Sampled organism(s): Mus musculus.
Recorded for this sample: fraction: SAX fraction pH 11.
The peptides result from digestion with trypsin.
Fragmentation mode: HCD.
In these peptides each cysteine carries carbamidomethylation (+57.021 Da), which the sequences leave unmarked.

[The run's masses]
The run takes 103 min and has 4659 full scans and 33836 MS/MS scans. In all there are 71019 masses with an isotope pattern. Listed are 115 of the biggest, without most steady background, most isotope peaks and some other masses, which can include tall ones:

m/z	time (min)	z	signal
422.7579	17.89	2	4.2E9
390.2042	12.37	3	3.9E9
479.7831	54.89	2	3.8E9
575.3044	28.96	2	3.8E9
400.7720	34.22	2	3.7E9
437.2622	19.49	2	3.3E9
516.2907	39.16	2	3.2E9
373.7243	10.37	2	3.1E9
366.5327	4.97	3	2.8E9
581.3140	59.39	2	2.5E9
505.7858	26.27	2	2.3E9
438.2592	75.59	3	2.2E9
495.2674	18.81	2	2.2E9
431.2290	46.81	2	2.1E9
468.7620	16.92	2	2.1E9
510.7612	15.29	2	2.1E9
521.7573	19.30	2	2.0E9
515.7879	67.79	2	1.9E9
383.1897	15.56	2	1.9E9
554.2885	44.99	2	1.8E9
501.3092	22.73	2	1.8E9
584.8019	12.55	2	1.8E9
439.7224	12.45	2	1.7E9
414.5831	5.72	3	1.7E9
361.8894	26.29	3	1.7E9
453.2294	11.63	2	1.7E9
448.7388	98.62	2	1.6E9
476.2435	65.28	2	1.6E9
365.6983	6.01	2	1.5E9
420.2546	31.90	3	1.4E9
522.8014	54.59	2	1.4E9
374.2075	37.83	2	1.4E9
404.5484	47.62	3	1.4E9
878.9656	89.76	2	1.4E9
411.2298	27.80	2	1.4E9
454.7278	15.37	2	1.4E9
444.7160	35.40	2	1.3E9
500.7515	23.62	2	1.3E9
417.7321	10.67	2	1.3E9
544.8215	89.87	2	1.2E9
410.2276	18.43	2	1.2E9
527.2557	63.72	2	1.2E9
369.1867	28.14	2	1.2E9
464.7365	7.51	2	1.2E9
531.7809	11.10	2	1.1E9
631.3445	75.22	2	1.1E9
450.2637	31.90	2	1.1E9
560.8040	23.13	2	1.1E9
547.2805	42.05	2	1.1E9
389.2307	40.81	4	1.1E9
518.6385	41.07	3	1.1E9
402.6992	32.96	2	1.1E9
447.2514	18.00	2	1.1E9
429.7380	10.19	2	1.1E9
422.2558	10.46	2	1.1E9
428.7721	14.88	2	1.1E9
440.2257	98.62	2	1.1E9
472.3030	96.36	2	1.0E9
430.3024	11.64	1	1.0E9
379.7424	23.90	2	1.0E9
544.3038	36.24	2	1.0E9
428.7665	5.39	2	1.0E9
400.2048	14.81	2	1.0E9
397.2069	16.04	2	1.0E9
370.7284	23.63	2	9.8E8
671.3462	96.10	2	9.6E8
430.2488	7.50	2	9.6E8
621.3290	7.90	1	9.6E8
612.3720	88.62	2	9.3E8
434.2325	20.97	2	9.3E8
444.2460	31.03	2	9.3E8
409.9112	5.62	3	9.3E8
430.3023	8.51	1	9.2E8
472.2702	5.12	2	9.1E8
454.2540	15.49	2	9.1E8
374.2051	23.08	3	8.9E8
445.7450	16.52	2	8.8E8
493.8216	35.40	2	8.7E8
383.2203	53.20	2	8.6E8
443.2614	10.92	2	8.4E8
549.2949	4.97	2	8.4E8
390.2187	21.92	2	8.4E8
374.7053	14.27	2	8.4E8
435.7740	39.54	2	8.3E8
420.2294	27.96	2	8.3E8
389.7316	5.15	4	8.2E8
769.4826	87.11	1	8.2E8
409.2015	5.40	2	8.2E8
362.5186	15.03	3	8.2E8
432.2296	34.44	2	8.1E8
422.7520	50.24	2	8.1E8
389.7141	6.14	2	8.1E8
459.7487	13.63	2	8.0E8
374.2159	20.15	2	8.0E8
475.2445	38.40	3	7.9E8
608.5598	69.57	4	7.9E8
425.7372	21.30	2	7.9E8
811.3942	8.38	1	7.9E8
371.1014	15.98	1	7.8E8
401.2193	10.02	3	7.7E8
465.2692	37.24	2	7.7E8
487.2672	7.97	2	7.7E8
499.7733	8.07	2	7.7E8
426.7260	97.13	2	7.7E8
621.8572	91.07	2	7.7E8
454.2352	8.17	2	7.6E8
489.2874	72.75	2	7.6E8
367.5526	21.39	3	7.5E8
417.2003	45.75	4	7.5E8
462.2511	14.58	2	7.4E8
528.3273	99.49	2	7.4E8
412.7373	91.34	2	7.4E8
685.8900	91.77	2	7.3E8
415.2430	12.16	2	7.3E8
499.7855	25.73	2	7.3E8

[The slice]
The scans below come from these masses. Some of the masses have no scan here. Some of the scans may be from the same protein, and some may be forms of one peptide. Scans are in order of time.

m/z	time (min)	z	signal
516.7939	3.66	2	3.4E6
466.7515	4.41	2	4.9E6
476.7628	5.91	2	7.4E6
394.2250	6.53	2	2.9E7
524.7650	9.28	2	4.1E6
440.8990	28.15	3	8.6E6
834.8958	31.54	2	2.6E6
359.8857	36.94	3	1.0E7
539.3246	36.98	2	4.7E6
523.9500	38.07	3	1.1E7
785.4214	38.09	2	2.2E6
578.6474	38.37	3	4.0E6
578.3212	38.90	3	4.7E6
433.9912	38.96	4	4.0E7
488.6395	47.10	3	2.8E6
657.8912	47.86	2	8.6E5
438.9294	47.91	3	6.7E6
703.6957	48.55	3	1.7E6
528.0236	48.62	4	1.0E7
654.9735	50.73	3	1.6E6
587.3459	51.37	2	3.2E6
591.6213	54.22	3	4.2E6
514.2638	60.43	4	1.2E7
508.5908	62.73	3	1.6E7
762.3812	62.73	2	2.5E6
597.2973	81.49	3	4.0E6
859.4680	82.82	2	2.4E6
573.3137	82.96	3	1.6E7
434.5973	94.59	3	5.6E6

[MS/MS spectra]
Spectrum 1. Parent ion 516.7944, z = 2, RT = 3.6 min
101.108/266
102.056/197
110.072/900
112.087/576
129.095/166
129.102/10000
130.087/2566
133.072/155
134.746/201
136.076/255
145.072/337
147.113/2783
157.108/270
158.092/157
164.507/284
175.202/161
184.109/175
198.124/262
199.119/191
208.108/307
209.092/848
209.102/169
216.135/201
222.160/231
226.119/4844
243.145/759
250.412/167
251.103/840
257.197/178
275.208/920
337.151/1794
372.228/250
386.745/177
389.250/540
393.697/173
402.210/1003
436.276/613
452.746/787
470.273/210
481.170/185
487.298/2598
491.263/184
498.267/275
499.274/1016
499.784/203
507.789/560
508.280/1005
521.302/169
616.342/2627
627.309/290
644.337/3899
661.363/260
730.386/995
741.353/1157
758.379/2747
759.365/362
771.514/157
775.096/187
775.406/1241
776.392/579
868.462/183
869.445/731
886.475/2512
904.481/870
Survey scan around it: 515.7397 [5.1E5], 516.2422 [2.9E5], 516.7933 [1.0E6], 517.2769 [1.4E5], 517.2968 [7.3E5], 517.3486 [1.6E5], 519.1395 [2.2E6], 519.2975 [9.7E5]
Peaks accounted for:
147.113: y(1)
275.208: y(2)
389.250: y(3)
402.210: b(4)
644.337: b(6)
758.379: b(7)
886.475: b(8)
129.102: y(1)-H2O
130.087: y(1)-NH3
257.197: y(2)-H2O
372.228: y(3)-NH3
498.267: b(5)-NH3
627.309: b(6)-NH3
741.353: b(7)-NH3
868.462: b(8)-H2O
869.445: b(8)-NH3
616.342: a(6)
730.386: a(7)
507.789: prec-H2O++
508.280: prec-NH3++
101.108: imm K
102.056: imm E
112.087: imm R-NH3
Top candidate: RSASLENKK (98%)
From: Tight junction protein 1 (Tjp1, P39447)

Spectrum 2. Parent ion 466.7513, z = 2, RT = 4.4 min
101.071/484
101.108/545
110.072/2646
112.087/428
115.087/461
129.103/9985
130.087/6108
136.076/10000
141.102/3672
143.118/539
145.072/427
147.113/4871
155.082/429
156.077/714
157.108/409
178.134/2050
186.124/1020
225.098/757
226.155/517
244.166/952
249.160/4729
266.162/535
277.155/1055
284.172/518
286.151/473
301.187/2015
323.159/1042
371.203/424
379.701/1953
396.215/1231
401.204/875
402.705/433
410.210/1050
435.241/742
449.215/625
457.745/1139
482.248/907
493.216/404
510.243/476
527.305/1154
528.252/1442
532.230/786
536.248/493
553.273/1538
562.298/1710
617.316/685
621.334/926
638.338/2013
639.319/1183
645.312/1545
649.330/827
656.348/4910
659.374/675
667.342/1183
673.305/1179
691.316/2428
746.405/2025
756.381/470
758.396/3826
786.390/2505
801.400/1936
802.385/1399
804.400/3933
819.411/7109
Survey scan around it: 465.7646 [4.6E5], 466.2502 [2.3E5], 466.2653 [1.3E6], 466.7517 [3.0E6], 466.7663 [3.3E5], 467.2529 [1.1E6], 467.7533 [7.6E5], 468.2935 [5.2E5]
Peaks accounted for:
147.113: y(1)
284.172: y(2)
371.203: y(3)
527.305: y(4)
656.348: y(5)
819.411: y(6)
410.210: y(6)++
277.155: b(2)
562.298: b(4)
649.330: b(5)
786.390: b(6)
129.103: y(1)-H2O
130.087: y(1)-NH3
266.162: y(2)-H2O
638.338: y(5)-H2O
639.319: y(5)-NH3
801.400: y(6)-H2O
802.385: y(6)-NH3
401.204: y(6)-H2O++
249.160: a(2)
621.334: a(5)
758.396: a(6)
457.745: prec-H2O++
225.098: int SH
286.151: int ER
449.215: int YER
510.243: int ERSH
536.248: int YERS
101.108: imm K
110.072: imm H
112.087: imm R-NH3
136.076: imm Y
Top candidate: LYERSHK (99%)
From: Tight junction protein 1 (Tjp1, P39447)

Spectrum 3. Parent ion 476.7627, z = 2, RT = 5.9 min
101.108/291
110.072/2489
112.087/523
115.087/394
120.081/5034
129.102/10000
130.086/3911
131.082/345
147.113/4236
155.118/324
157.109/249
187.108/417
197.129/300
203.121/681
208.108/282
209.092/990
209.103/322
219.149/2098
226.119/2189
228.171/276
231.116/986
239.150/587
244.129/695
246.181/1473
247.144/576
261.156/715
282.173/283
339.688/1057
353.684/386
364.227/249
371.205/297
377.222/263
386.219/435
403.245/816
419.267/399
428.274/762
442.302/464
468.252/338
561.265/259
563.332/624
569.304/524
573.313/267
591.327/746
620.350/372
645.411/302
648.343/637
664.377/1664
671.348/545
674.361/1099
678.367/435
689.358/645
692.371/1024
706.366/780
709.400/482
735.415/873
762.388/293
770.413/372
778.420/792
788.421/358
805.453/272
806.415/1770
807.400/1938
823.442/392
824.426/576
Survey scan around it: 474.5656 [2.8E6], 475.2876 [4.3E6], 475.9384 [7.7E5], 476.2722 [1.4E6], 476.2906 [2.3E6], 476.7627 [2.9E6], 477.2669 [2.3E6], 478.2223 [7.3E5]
Peaks accounted for:
147.113: y(1)
261.156: y(2)
805.453: y(7)
247.144: b(2)
403.245: b(3)
591.327: b(5)
692.371: b(6)
806.415: b(7)
129.102: y(1)-H2O
130.086: y(1)-NH3
244.129: y(2)-NH3
689.358: y(6)-NH3
788.421: y(7)-NH3
386.219: b(3)-NH3
573.313: b(5)-H2O
674.361: b(6)-H2O
219.149: a(2)
563.332: a(5)
664.377: a(6)
778.420: a(7)
468.252: prec-NH3++
101.108: imm K
112.087: imm R-NH3
120.081: imm F
Top candidate: FVRTSTNK (99%)
From: pre-mRNA 3' end processing protein WDR33 (Wdr33, Q8K4P0)

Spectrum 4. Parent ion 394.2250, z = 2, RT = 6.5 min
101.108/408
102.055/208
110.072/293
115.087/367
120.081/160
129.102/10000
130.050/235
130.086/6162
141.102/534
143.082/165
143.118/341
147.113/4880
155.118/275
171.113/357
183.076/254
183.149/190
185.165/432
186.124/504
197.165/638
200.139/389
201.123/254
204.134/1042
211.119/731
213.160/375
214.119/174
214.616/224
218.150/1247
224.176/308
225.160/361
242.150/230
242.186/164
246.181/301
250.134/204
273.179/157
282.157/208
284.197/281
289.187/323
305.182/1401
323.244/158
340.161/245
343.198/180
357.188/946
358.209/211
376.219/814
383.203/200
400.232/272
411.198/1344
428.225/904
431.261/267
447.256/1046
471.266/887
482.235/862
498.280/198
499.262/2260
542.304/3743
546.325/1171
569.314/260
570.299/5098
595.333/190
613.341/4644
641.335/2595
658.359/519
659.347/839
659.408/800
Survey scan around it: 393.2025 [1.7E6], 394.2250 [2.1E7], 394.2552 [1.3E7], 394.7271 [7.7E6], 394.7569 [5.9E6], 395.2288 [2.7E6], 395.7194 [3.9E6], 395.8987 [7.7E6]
Peaks accounted for:
147.113: y(1)
218.150: y(2)
289.187: y(3)
431.261: y(5)
130.050: b(1)
357.188: b(3)
428.225: b(4)
214.616: b(4)++
499.262: b(5)
250.134: b(5)++
570.299: b(6)
641.335: b(7)
129.102: y(1)-H2O
130.086: y(1)-NH3
200.139: y(2)-H2O
201.123: y(2)-NH3
343.198: y(4)-NH3
183.076: b(2)-H2O
340.161: b(3)-NH3
411.198: b(4)-NH3
482.235: b(5)-NH3
102.055: a(1)
400.232: a(4)
471.266: a(5)
542.304: a(6)
613.341: a(7)
115.087: int AA-CO
143.082: int AA
214.119: int AAA
101.108: imm K
Top candidate: (+42.01)-SARAAAAK (99%)
From: Tight junction protein 1 (Tjp1, P39447)
Looks chimeric with: KLVAATGK (2+, m/z 394.26): y(2) 204.134, b(2) 242.186, y(3) 305.182, y(4) 376.219, y(5) 447.256, y(6) 546.325, y(7) 659.408

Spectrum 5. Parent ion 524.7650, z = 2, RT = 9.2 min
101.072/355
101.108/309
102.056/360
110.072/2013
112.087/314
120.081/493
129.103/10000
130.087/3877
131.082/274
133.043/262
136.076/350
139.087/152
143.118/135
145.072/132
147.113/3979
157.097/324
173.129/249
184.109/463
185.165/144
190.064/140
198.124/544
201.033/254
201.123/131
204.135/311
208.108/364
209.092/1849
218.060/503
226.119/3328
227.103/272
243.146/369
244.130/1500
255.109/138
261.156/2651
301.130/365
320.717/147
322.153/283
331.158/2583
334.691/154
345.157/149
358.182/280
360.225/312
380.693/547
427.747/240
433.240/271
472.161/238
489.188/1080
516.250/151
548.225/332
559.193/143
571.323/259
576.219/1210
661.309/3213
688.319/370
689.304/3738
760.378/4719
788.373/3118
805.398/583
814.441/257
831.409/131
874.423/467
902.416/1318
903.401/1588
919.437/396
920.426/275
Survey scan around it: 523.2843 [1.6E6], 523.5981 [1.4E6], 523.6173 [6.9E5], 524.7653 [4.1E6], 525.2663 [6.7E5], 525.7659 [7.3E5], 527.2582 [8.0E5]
Peaks accounted for:
147.113: y(1)
261.156: y(2)
360.225: y(3)
218.060: b(2)
489.188: b(4)
576.219: b(5)
689.304: b(6)
345.157: b(6)++
788.373: b(7)
902.416: b(8)
129.103: y(1)-H2O
130.087: y(1)-NH3
243.146: y(2)-H2O
244.130: y(2)-NH3
814.441: y(7)-NH3
472.161: b(4)-NH3
559.193: b(5)-NH3
190.064: a(2)
548.225: a(5)
661.309: a(6)
760.378: a(7)
874.423: a(8)
516.250: prec-NH3++
101.108: imm K
112.087: imm R-NH3
133.043: imm C(cam)
Top candidate: GCDRSLVNK (95%)
From: NAD-capped RNA hydrolase NUDT12 (Nudt12, Q9DCN1)

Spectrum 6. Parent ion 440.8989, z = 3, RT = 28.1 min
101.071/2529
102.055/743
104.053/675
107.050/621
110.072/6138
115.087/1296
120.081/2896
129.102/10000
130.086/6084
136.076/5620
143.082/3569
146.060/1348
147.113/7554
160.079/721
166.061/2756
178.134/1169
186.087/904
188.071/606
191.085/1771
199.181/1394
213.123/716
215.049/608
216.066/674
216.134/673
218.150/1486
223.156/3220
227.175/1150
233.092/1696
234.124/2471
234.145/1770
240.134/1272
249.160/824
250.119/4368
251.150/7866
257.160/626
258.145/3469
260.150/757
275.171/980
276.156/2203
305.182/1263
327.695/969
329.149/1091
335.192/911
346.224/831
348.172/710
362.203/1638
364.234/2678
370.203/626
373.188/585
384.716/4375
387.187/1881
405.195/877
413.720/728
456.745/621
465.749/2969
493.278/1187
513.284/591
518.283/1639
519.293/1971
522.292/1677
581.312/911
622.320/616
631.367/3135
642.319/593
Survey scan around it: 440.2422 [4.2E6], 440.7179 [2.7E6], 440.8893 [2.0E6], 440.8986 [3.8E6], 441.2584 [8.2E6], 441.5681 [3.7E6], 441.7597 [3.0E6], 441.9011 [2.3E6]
Peaks accounted for:
147.113: y(1)
218.150: y(2)
305.182: y(3)
362.203: y(4)
465.749: y(9)++
522.292: y(10)++
129.102: y(1)-H2O
130.086: y(1)-NH3
456.745: y(9)-H2O++
513.284: y(10)-H2O++
373.188: b(3)-H2O
250.119: a(2)
110.072: imm H
120.081: imm F
136.076: imm Y
Top candidate: NYIARFGHGSAK (99%)
From: ATP-binding cassette sub-family F member 2 (Abcf2, Q99LE6)

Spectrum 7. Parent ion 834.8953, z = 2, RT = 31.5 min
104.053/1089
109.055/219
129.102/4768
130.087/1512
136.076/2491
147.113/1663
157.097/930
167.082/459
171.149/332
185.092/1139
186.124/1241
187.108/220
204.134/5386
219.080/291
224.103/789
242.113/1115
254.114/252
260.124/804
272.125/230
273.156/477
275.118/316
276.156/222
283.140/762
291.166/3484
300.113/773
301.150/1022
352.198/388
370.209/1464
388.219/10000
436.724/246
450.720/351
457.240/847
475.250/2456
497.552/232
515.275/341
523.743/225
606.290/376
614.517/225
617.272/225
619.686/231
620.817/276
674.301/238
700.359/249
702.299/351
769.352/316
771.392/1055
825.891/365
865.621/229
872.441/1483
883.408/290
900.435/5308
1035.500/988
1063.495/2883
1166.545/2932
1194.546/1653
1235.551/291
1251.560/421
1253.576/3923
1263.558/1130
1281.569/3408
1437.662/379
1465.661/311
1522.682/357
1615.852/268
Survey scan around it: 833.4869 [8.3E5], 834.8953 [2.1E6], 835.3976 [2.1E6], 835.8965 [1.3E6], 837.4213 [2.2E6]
Peaks accounted for:
147.113: y(1)
204.134: y(2)
291.166: y(3)
388.219: y(4)
475.250: y(5)
606.290: y(6)
769.352: y(7)
515.275: b(4)
700.359: b(6)
771.392: b(7)
900.435: b(8)
450.720: b(8)++
1063.495: b(9)
1194.546: b(10)
1281.569: b(11)
1465.661: b(13)
1522.682: b(14)
129.102: y(1)-H2O
130.087: y(1)-NH3
186.124: y(2)-H2O
187.108: y(2)-NH3
273.156: y(3)-H2O
370.209: y(4)-H2O
457.240: y(5)-H2O
883.408: b(8)-NH3
523.743: b(9)-NH3++
1263.558: b(11)-H2O
171.149: a(2)
872.441: a(8)
1035.500: a(9)
1166.545: a(10)
1253.576: a(11)
1437.662: a(13)
825.891: prec-H2O++
157.097: int SP-CO
167.082: int SP-H2O
185.092: int SP
219.080: int MS
224.103: int PSG-H2O
242.113: int PSG
254.114: int SPS-H2O
272.125: int SPS
104.053: imm M
136.076: imm Y
Top candidate: VVCRANAEYMSPSGK (99%)
From: Metaxin-2 (Mtx2, O88441)

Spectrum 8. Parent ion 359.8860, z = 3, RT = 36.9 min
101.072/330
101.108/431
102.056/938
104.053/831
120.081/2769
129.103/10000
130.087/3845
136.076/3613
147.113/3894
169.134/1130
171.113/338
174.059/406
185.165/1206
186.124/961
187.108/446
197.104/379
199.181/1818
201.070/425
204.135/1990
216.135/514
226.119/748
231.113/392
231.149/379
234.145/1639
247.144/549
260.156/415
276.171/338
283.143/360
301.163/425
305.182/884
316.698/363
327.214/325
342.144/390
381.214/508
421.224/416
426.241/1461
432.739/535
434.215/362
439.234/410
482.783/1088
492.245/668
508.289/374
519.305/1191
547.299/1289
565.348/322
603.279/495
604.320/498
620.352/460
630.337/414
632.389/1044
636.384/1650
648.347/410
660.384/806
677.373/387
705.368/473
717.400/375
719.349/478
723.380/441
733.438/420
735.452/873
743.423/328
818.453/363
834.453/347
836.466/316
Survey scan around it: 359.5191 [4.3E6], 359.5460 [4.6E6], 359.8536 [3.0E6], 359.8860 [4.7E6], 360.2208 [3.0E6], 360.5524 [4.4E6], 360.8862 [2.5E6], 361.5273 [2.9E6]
Peaks accounted for:
147.113: y(1)
204.135: y(2)
305.182: y(3)
426.241: y(8)++
482.783: y(9)++
660.384: b(6)
129.103: y(1)-H2O
130.087: y(1)-NH3
186.124: y(2)-H2O
187.108: y(2)-NH3
834.453: y(8)-NH3
199.181: a(2)
632.389: a(6)
327.214: int IGR
434.215: int GRYG
101.108: imm K
136.076: imm Y
Top candidate: IIGRYGLTGK (99%)
From: ATP-binding cassette sub-family F member 2 (Abcf2, Q99LE6)

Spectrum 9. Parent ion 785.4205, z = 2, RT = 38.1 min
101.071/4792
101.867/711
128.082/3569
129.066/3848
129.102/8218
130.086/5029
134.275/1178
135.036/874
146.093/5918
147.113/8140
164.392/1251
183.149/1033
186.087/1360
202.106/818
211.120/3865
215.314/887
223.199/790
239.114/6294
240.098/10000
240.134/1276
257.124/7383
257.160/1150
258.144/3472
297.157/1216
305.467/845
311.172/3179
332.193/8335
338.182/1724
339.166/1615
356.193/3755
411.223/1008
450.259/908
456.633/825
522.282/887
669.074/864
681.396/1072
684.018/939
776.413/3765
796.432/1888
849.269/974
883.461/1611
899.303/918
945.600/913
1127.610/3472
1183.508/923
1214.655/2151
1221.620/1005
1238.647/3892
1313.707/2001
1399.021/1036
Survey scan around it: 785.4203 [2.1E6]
Peaks accounted for:
147.113: y(1)
332.193: y(3)
1127.610: y(10)
1214.655: y(11)
1313.707: y(12)
257.124: b(2)
356.193: b(3)
1238.647: b(11)
129.102: y(1)-H2O
130.086: y(1)-NH3
257.160: y(2)-H2O
258.144: y(2)-NH3
239.114: b(2)-H2O
240.098: b(2)-NH3
338.182: b(3)-H2O
339.166: b(3)-NH3
1221.620: b(11)-NH3
101.071: a(1)
776.413: prec-H2O++
186.087: int GQ
Top candidate: QQVSPIRNLSDGQK (90%)
From: ATP-binding cassette sub-family F member 2 (Abcf2, Q99LE6)

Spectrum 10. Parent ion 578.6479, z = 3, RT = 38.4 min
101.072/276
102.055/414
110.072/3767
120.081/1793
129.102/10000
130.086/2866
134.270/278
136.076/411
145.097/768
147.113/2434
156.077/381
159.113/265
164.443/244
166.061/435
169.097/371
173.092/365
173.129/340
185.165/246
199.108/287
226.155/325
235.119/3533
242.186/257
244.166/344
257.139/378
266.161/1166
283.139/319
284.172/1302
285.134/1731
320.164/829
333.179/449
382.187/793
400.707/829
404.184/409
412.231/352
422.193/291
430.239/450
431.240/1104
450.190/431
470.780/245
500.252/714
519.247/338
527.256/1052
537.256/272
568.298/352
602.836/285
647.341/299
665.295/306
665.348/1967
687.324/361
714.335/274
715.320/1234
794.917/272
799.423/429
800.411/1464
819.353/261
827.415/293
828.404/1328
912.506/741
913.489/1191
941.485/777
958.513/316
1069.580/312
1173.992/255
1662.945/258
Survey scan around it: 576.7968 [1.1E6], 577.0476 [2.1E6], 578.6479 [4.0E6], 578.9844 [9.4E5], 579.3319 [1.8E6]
Peaks accounted for:
147.113: y(1)
284.172: y(2)
431.240: y(3)
568.298: y(4)
665.348: y(5)
333.179: y(5)++
169.097: b(2)
412.231: b(4)
527.256: b(5)
715.320: b(7)
828.404: b(8)
941.485: b(9)
1069.580: b(10)
129.102: y(1)-H2O
130.086: y(1)-NH3
266.161: y(2)-H2O
687.324: a(7)
800.411: a(8)
913.489: a(9)
382.187: int PHF
422.193: int HFH
519.247: int PHFH
110.072: imm H
120.081: imm F
Top candidate: APSRN(+0.98)GMILKPHFHK (98%)
From: Large ribosomal subunit protein eL13 (Rpl13, P47963)

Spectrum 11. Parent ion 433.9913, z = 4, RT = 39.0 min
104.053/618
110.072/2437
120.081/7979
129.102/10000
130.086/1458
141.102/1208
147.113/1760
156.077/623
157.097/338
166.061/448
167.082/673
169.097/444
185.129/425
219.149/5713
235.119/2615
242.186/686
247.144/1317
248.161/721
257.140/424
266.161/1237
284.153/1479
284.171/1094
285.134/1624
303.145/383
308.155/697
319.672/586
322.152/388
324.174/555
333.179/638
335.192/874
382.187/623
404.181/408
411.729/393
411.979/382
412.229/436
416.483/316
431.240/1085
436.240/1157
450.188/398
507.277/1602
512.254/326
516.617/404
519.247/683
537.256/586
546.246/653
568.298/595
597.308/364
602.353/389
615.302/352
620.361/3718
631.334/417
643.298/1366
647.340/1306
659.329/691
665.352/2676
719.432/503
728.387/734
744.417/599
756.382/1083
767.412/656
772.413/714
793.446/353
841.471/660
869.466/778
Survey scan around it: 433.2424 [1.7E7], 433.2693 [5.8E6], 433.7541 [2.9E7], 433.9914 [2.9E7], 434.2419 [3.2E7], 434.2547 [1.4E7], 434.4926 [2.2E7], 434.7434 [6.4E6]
Relative to scan 10, the neutral mass is about 0.99 Da lighter. Recurring here: scan 10's b(2), b(4), y(1), y(2), y(3), y(4), y(5) and y(5)++.
Peaks accounted for:
147.113: y(1)
284.171: y(2)
431.240: y(3)
568.298: y(4)
665.352: y(5)
333.179: y(5)++
793.446: y(6)
169.097: b(2)
412.229: b(4)
129.102: y(1)-H2O
130.086: y(1)-NH3
266.161: y(2)-H2O
141.102: a(2)
382.187: int PHF
512.254: int PSRNG
519.247: int PHFH
643.298: int PSRNGM
104.053: imm M
110.072: imm H
120.081: imm F
Top candidate: APSRNGMILKPHFHK (99%)
From: Large ribosomal subunit protein eL13 (Rpl13, P47963)

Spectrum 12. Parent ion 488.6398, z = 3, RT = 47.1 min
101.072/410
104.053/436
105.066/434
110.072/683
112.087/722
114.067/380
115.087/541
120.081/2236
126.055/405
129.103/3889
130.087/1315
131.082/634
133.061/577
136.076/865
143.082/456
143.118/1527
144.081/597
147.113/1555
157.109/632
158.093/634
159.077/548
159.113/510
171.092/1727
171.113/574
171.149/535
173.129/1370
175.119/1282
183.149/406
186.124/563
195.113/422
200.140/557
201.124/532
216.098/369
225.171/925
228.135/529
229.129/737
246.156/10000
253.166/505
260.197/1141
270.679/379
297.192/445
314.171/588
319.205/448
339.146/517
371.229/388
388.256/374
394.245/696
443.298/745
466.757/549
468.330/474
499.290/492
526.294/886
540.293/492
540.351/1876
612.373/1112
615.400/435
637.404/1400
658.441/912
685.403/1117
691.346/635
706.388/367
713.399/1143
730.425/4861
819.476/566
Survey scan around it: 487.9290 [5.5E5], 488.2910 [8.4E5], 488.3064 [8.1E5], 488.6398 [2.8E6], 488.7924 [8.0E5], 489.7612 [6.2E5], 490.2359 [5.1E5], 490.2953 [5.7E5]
Peaks accounted for: none
Top candidate: no reliable match

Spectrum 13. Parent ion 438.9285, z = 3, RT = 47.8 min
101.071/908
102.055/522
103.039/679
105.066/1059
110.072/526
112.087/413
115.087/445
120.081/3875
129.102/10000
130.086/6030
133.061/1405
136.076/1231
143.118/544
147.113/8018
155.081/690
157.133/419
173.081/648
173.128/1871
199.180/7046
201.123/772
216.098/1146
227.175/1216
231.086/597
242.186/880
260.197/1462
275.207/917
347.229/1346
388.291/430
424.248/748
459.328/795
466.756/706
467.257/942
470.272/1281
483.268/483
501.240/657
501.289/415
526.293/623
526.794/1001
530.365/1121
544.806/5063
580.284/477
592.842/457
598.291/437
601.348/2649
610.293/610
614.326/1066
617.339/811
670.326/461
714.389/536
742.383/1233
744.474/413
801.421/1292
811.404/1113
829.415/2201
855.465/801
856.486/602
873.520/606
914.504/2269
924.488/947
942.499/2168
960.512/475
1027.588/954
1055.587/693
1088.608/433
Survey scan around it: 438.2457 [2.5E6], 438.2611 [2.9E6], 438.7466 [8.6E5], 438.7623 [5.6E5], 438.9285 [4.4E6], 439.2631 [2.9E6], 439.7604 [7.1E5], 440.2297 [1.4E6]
Peaks accounted for:
147.113: y(1)
260.197: y(2)
347.229: y(3)
744.474: y(6)
873.520: y(7)
501.289: y(8)++
1088.608: y(9)
544.806: y(9)++
601.348: y(10)++
227.175: b(2)
1055.587: b(9)
129.102: y(1)-H2O
130.086: y(1)-NH3
242.186: y(2)-H2O
856.486: y(7)-NH3
199.180: a(2)
1027.588: a(9)
173.128: int LS-CO
201.123: int LS
216.098: int SQ
501.240: int SQER
101.071: imm Q
102.055: imm E
112.087: imm R-NH3
Top candidate: ILSQERIQSLK (99%)
From: Bromodomain-containing protein 7 (Brd7, O88665)

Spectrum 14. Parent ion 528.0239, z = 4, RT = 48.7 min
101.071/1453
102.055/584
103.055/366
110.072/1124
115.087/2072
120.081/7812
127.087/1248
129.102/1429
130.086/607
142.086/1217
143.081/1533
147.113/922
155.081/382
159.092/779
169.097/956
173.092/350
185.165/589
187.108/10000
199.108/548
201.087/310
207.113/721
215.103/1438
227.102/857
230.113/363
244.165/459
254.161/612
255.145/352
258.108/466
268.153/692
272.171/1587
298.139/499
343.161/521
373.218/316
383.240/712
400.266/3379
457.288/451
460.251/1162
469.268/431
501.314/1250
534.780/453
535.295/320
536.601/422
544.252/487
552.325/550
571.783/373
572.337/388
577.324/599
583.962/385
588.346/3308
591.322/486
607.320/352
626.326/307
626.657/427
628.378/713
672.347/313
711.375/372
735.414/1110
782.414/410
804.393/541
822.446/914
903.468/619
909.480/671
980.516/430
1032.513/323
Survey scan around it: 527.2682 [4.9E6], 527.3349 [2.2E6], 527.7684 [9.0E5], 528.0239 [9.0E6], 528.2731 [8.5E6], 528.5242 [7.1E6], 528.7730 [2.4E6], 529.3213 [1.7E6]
Peaks accounted for:
147.113: y(1)
400.266: y(3)
501.314: y(4)
588.346: y(5)
735.414: y(6)
822.446: y(7)
909.480: y(8)
980.516: y(9)
215.103: b(2)
343.161: b(3)
903.468: b(7)
129.102: y(1)-H2O
130.086: y(1)-NH3
383.240: y(3)-NH3
187.108: a(2)
173.092: int EA-CO
199.108: int TP
201.087: int EA
227.102: int PE
230.113: int QE-CO
254.161: int PR
258.108: int QE
298.139: int PEA
101.071: imm Q
102.055: imm E
120.081: imm F
Top candidate: DVQEFRKPEASSFSTPRK (99%)
From: Ribosomal L1 domain-containing protein 1 (Rsl1d1, Q8BVY0)

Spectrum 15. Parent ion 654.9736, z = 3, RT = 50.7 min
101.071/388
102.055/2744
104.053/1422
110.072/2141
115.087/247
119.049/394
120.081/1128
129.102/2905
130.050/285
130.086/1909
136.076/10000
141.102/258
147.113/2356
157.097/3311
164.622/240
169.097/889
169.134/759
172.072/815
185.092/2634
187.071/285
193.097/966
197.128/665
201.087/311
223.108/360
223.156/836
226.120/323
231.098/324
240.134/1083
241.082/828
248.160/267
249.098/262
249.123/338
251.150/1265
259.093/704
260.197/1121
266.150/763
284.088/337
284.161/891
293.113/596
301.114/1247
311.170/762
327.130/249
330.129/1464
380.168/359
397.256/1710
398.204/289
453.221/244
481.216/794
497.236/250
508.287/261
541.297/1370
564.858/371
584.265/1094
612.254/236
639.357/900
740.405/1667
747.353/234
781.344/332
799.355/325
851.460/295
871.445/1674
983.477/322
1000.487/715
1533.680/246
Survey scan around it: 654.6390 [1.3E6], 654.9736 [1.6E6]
Peaks accounted for:
147.113: y(1)
260.197: y(2)
397.256: y(3)
639.357: y(5)
740.405: y(6)
871.445: y(7)
1000.487: y(8)
185.092: b(2)
284.161: b(3)
398.204: b(4)
584.265: b(6)
799.355: b(9)
129.102: y(1)-H2O
130.086: y(1)-NH3
508.287: y(4)-NH3
266.150: b(3)-H2O
781.344: b(9)-H2O
157.097: a(2)
169.134: int PV-CO
172.072: int NG
187.071: int GE
197.128: int PV
201.087: int EA
223.156: int HI-CO
251.150: int HI
293.113: int YE
301.114: int NGE
311.170: int PVN
380.168: int NQH
481.216: int TNQH
497.236: int PVNGE
101.071: imm Q
102.055: imm E
104.053: imm M
110.072: imm H
136.076: imm Y
Top candidate: SPVNGEAGSYEMTNQHIK at M+1 (99%)
From: CTD small phosphatase-like protein 2 (Ctdspl2, Q8BG15)

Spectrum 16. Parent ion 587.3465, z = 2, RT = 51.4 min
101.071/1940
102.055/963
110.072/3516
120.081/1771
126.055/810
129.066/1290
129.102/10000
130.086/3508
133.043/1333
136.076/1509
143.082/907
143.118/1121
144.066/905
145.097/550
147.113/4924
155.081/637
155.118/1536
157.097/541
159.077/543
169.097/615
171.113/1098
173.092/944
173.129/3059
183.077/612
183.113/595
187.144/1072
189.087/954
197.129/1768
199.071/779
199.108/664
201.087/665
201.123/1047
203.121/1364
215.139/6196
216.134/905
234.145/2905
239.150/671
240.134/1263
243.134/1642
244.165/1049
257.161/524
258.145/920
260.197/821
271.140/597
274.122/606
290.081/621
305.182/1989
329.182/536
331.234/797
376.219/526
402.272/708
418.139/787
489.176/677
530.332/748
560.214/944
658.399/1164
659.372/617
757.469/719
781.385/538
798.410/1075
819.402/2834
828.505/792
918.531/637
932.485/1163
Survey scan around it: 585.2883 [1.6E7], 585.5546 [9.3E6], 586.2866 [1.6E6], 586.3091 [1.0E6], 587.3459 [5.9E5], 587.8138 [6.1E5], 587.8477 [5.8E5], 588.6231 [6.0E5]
Peaks accounted for:
147.113: y(1)
234.145: y(2)
305.182: y(3)
257.161: b(2)
129.102: y(1)-H2O
130.086: y(1)-NH3
216.134: y(2)-H2O
239.150: b(2)-H2O
240.134: b(2)-NH3
101.071: imm Q
102.055: imm E
Top candidate: KQSLLEAVASK (90%)
From: Trafficking protein particle complex subunit 12 (Trappc12, Q8K2L8)

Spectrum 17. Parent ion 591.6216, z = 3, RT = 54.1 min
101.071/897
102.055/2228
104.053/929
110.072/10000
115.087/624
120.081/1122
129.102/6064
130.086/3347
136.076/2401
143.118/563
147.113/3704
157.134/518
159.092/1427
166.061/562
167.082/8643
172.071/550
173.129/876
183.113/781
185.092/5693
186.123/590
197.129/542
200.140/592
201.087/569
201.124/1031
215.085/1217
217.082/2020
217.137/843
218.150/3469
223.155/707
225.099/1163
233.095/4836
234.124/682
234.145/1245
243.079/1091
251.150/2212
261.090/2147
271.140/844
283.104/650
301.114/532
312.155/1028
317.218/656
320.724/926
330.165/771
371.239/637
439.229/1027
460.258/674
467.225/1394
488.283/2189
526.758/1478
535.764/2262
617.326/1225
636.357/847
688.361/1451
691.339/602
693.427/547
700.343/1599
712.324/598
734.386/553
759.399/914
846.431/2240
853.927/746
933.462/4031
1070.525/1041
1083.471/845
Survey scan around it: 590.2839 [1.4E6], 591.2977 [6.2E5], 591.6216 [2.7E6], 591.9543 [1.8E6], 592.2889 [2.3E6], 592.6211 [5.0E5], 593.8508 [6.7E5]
Peaks accounted for:
147.113: y(1)
218.150: y(2)
317.218: y(3)
488.283: y(5)
617.326: y(6)
688.361: y(7)
759.399: y(8)
846.431: y(9)
933.462: y(10)
1070.525: y(11)
535.764: y(11)++
700.343: y(14)++
261.090: b(2)
129.102: y(1)-H2O
130.086: y(1)-NH3
200.140: y(2)-H2O
201.124: y(2)-NH3
526.758: y(11)-H2O++
691.339: y(14)-H2O++
243.079: b(2)-H2O
102.055: a(1)
233.095: a(2)
172.071: int GN
201.087: int AE
217.082: int SE
223.155: int LH-CO
225.099: int HS
251.150: int LH
271.140: int GNV
283.104: int EGN-H2O
301.114: int EGN
312.155: int ISE-H2O
330.165: int ISE
467.225: int SELH
104.053: imm M
110.072: imm H
Top candidate: EMISELHSSAAEGNVAK (99%)
From: NAD-capped RNA hydrolase NUDT12 (Nudt12, Q9DCN1)

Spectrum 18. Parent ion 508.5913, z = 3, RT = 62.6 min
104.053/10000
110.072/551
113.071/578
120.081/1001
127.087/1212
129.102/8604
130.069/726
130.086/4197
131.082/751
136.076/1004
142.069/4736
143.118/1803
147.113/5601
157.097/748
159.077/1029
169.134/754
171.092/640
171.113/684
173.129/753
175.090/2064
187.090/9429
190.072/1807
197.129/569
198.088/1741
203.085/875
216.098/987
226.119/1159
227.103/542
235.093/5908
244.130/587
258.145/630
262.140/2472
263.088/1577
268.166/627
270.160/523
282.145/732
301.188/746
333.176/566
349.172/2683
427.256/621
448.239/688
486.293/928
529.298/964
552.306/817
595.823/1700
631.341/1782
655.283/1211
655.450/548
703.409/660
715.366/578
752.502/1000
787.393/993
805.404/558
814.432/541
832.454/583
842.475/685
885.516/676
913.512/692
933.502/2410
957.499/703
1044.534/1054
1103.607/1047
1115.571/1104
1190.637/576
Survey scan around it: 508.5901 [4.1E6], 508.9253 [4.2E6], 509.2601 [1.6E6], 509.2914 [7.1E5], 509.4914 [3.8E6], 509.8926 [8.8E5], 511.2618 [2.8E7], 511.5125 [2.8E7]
Peaks accounted for:
147.113: y(1)
262.140: y(2)
349.172: y(3)
175.090: y(3)++
448.239: y(4)
703.409: y(6)
832.454: y(7)
933.502: y(8)
1103.607: y(10)
552.306: y(10)++
1190.637: y(11)
595.823: y(11)++
631.341: y(12)++
263.088: b(2)
129.102: y(1)-H2O
130.086: y(1)-NH3
244.130: y(2)-H2O
529.298: y(5)-H2O
235.093: a(2)
131.082: int AS-CO
143.118: int GL-CO
159.077: int AS
171.113: int GL
198.088: int ASG-H2O
203.085: int MA
216.098: int ASG
258.145: int SGL
104.053: imm M
Top candidate: MMASGLTERVVSDK (99%)
From: ATP-binding cassette sub-family F member 2 (Abcf2, Q99LE6)

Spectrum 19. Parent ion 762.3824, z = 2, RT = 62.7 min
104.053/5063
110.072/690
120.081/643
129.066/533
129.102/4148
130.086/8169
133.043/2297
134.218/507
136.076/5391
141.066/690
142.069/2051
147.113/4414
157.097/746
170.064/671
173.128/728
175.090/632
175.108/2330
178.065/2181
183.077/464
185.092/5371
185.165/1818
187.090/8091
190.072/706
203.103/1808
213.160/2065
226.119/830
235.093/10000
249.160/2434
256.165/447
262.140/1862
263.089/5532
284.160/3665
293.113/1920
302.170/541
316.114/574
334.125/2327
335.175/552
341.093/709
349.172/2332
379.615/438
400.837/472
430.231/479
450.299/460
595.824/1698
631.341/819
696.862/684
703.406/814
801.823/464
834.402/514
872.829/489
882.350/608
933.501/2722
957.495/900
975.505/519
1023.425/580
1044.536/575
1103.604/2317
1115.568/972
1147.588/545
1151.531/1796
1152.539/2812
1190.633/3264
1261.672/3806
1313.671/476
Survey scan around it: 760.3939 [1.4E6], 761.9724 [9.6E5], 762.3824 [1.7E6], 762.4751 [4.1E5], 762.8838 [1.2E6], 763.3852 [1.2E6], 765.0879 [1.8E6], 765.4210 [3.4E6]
Same neutral mass as scan 18, in a different charge state and at about the same time. Shared peaks include scan 18's y(2), y(3), y(6), y(8), y(10), y(11), y(11)++ and y(12)++.
Peaks accounted for:
147.113: y(1)
262.140: y(2)
349.172: y(3)
703.406: y(6)
933.501: y(8)
1103.604: y(10)
1190.633: y(11)
595.824: y(11)++
1261.672: y(12)
631.341: y(12)++
696.862: y(13)++
263.089: b(2)
334.125: b(3)
129.102: y(1)-H2O
130.086: y(1)-NH3
430.231: y(4)-H2O
316.114: b(3)-H2O
235.093: a(2)
104.053: imm M
Top candidate: MMASGLTERVVSDK (99%)
From: ATP-binding cassette sub-family F member 2 (Abcf2, Q99LE6)

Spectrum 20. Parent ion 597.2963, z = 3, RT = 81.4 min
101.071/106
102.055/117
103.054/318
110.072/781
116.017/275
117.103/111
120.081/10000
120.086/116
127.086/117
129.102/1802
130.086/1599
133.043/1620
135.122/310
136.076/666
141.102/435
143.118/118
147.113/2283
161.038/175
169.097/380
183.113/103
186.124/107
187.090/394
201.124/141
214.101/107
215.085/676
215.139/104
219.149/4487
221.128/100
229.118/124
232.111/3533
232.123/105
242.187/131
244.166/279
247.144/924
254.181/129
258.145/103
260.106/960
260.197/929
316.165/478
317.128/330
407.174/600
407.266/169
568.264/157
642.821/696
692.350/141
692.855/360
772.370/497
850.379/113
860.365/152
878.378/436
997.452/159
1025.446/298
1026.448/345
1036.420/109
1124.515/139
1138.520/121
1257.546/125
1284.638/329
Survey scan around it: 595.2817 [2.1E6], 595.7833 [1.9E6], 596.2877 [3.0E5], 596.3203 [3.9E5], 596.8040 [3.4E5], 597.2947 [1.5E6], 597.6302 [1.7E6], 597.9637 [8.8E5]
Peaks accounted for:
147.113: y(1)
260.197: y(2)
407.266: y(3)
1284.638: y(12)
642.821: y(12)++
692.350: y(13)++
772.370: y(14)++
247.144: b(2)
407.174: b(3)
129.102: y(1)-H2O
130.086: y(1)-NH3
242.187: y(2)-H2O
219.149: a(2)
232.111: int VC-CO
260.106: int VC
317.128: int CVG
120.081: imm F
133.043: imm C(cam)
Top candidate: FVCVGGSSSRMNTFIK (90%)
From: Uridine phosphorylase 1 (Upp1, P52624)

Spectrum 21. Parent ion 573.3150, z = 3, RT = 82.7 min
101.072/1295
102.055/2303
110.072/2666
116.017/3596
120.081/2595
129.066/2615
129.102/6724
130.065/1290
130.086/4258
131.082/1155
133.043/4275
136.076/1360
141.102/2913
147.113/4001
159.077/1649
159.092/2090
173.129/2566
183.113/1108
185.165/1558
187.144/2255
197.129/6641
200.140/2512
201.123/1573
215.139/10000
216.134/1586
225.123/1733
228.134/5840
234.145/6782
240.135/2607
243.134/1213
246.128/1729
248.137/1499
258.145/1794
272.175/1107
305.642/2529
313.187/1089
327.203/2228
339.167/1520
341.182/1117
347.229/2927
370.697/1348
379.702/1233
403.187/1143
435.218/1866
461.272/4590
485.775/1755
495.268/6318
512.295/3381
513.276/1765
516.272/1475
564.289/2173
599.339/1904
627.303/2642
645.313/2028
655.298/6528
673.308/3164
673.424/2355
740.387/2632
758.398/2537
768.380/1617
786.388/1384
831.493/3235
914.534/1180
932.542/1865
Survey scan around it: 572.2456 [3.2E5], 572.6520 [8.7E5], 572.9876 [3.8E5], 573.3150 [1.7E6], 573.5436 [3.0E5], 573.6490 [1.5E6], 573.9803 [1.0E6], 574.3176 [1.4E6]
Peaks accounted for:
147.113: y(1)
234.145: y(2)
347.229: y(3)
461.272: y(4)
673.424: y(6)
831.493: y(8)
932.542: y(9)
243.134: b(2)
513.276: b(4)
673.308: b(5)
786.388: b(6)
129.102: y(1)-H2O
130.086: y(1)-NH3
216.134: y(2)-H2O
914.534: y(9)-H2O
225.123: b(2)-H2O
339.167: b(3)-H2O
495.268: b(4)-H2O
248.137: b(4)-H2O++
655.298: b(5)-H2O
768.380: b(6)-H2O
435.218: b(7)-H2O++
102.055: a(1)
215.139: a(2)
645.313: a(5)
758.398: a(6)
131.082: int TG-CO
159.077: int TG
173.129: int TV-CO
183.113: int TV-H2O
200.140: int IN-CO
201.123: int TV
228.134: int IN
240.135: int GTV-H2O
258.145: int GTV
327.203: int VLN
133.043: imm C(cam)
Top candidate: EINRCITGTVLNISK (99%)
From: Ribosomal L1 domain-containing protein 1 (Rsl1d1, Q8BVY0)

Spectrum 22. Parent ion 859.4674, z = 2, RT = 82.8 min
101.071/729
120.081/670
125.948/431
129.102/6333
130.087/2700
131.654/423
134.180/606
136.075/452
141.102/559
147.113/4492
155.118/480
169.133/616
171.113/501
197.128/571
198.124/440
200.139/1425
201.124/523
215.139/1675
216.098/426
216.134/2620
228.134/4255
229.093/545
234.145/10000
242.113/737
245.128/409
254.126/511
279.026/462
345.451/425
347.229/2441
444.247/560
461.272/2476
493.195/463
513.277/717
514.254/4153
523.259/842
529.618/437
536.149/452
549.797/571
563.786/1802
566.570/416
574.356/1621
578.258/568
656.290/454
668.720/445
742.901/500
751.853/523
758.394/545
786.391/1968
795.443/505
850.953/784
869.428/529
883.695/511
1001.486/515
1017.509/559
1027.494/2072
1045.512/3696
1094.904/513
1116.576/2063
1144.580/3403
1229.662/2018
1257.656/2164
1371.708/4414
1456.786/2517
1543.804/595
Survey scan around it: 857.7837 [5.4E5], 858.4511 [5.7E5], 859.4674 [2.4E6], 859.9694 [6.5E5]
The same neutral mass as scan 21, at another charge and at about the same time. The peaks in common include that scan's b(4), b(6), y(1), y(2), y(3) and y(4).
Peaks accounted for:
147.113: y(1)
234.145: y(2)
347.229: y(3)
461.272: y(4)
574.356: y(5)
513.277: b(4)
786.391: b(6)
1045.512: b(9)
523.259: b(9)++
1144.580: b(10)
1257.656: b(11)
1371.708: b(12)
742.901: b(13)++
129.102: y(1)-H2O
130.087: y(1)-NH3
216.134: y(2)-H2O
444.247: y(4)-NH3
656.290: b(5)-NH3
869.428: b(7)-H2O
1027.494: b(9)-H2O
514.254: b(9)-H2O++
563.786: b(10)-H2O++
215.139: a(2)
758.394: a(6)
1017.509: a(9)
1229.662: a(11)
850.953: prec-NH3++
200.139: int IN-CO
201.124: int TV
228.134: int IN
Top candidate: EINRCITGTVLNISK (99%)
From: Ribosomal L1 domain-containing protein 1 (Rsl1d1, Q8BVY0)

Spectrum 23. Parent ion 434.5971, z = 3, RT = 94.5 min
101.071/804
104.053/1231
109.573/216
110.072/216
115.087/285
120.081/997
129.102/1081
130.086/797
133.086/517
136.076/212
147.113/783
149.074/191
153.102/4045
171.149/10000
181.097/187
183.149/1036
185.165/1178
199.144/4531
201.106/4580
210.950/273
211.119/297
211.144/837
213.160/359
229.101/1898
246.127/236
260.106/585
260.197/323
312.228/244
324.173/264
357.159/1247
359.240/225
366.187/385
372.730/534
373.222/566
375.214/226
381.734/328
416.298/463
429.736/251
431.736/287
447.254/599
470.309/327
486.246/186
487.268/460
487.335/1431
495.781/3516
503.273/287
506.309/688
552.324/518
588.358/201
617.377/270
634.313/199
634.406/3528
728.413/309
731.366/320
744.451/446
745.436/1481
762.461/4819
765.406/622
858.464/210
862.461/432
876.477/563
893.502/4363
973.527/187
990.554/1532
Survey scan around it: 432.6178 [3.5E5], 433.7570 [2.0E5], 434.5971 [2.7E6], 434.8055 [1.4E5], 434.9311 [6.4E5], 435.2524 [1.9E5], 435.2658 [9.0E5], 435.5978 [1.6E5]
Peaks accounted for:
147.113: y(1)
260.197: y(2)
416.298: y(3)
487.335: y(4)
634.406: y(5)
762.461: y(6)
381.734: y(6)++
893.502: y(7)
447.254: y(7)++
990.554: y(8)
495.781: y(8)++
552.324: y(9)++
199.144: b(2)
312.228: b(3)
129.102: y(1)-H2O
130.086: y(1)-NH3
470.309: y(4)-NH3
617.377: y(5)-NH3
745.436: y(6)-NH3
373.222: y(6)-NH3++
876.477: y(7)-NH3
973.527: y(8)-NH3
487.268: y(8)-NH3++
171.149: a(2)
183.149: int LP-CO
185.165: int VL-CO
201.106: int PM-CO
211.144: int LP
213.160: int VL
229.101: int PM
260.106: int MQ
357.159: int PMQ
375.214: int FAR
503.273: int QFAR
731.366: int PMQFAR
101.071: imm Q
104.053: imm M
120.081: imm F
Top candidate: VVLPMQFARLK (99%)
From: Trafficking protein particle complex subunit 10 (Trappc10, Q3TLI0)

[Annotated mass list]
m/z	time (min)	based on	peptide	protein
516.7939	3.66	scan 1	RSASLENKK	Tjp1
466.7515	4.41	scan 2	LYERSHK	Tjp1
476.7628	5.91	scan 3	FVRTSTNK	Wdr33
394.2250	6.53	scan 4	(+42.01)-SARAAAAK	Tjp1
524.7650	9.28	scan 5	GCDRSLVNK	Nudt12
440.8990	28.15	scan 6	NYIARFGHGSAK	Abcf2
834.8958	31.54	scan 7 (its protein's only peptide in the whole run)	VVCRANAEYMSPSGK	Mtx2 (rests on one peptide)
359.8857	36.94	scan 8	IIGRYGLTGK	Abcf2
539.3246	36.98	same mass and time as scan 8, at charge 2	IIGRYGLTGK	Abcf2
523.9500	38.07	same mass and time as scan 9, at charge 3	QQVSPIRNLSDGQK	Abcf2
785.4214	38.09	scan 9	QQVSPIRNLSDGQK	Abcf2
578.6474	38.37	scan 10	APSRN(+0.98)GMILKPHFHK	Rpl13
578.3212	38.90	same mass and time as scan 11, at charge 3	APSRNGMILKPHFHK	Rpl13
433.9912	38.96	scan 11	APSRNGMILKPHFHK	Rpl13
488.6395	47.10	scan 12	unknown	-
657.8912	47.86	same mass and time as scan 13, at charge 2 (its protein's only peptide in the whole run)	ILSQERIQSLK	Brd7 (rests on one peptide)
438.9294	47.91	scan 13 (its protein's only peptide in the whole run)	ILSQERIQSLK	Brd7 (rests on one peptide)
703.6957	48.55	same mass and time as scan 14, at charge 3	DVQEFRKPEASSFSTPRK	Rsl1d1
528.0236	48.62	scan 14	DVQEFRKPEASSFSTPRK	Rsl1d1
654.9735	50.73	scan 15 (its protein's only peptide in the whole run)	SPVNGEAGSYEMTNQHIK at M+1	Ctdspl2 (rests on one peptide)
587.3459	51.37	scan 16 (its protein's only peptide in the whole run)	KQSLLEAVASK	Trappc12 (rests on one peptide)
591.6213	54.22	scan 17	EMISELHSSAAEGNVAK	Nudt12
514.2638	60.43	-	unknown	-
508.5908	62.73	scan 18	MMASGLTERVVSDK	Abcf2
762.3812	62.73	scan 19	MMASGLTERVVSDK	Abcf2
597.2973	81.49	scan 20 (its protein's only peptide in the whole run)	FVCVGGSSSRMNTFIK	Upp1 (rests on one peptide)
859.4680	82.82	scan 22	EINRCITGTVLNISK	Rsl1d1
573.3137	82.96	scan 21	EINRCITGTVLNISK	Rsl1d1
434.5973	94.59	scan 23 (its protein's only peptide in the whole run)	VVLPMQFARLK	Trappc10 (rests on one peptide)

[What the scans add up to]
- Scans 1, 2 and 4: 3 peptides of Tight junction protein 1 (Tjp1, P39447). These scans cover residues 2-9, 754-760 and 1274-1282 of its 1745 residues.
- Scans 5 and 17: 2 peptides of NAD-capped RNA hydrolase NUDT12 (Nudt12, Q9DCN1). These scans cover residues 11-27 and 69-77 of its 462 residues.
- Scans 6, 8, 9, 18 and 19: 4 peptides of ATP-binding cassette sub-family F member 2 (Abcf2, Q99LE6). These scans cover residues 345-356, 371-384 and 504-527 of its 628 residues.
- Scans 14, 21 and 22: 2 peptides of Ribosomal L1 domain-containing protein 1 (Rsl1d1, Q8BVY0). These scans cover residues 192-206 and 415-432 of its 452 residues.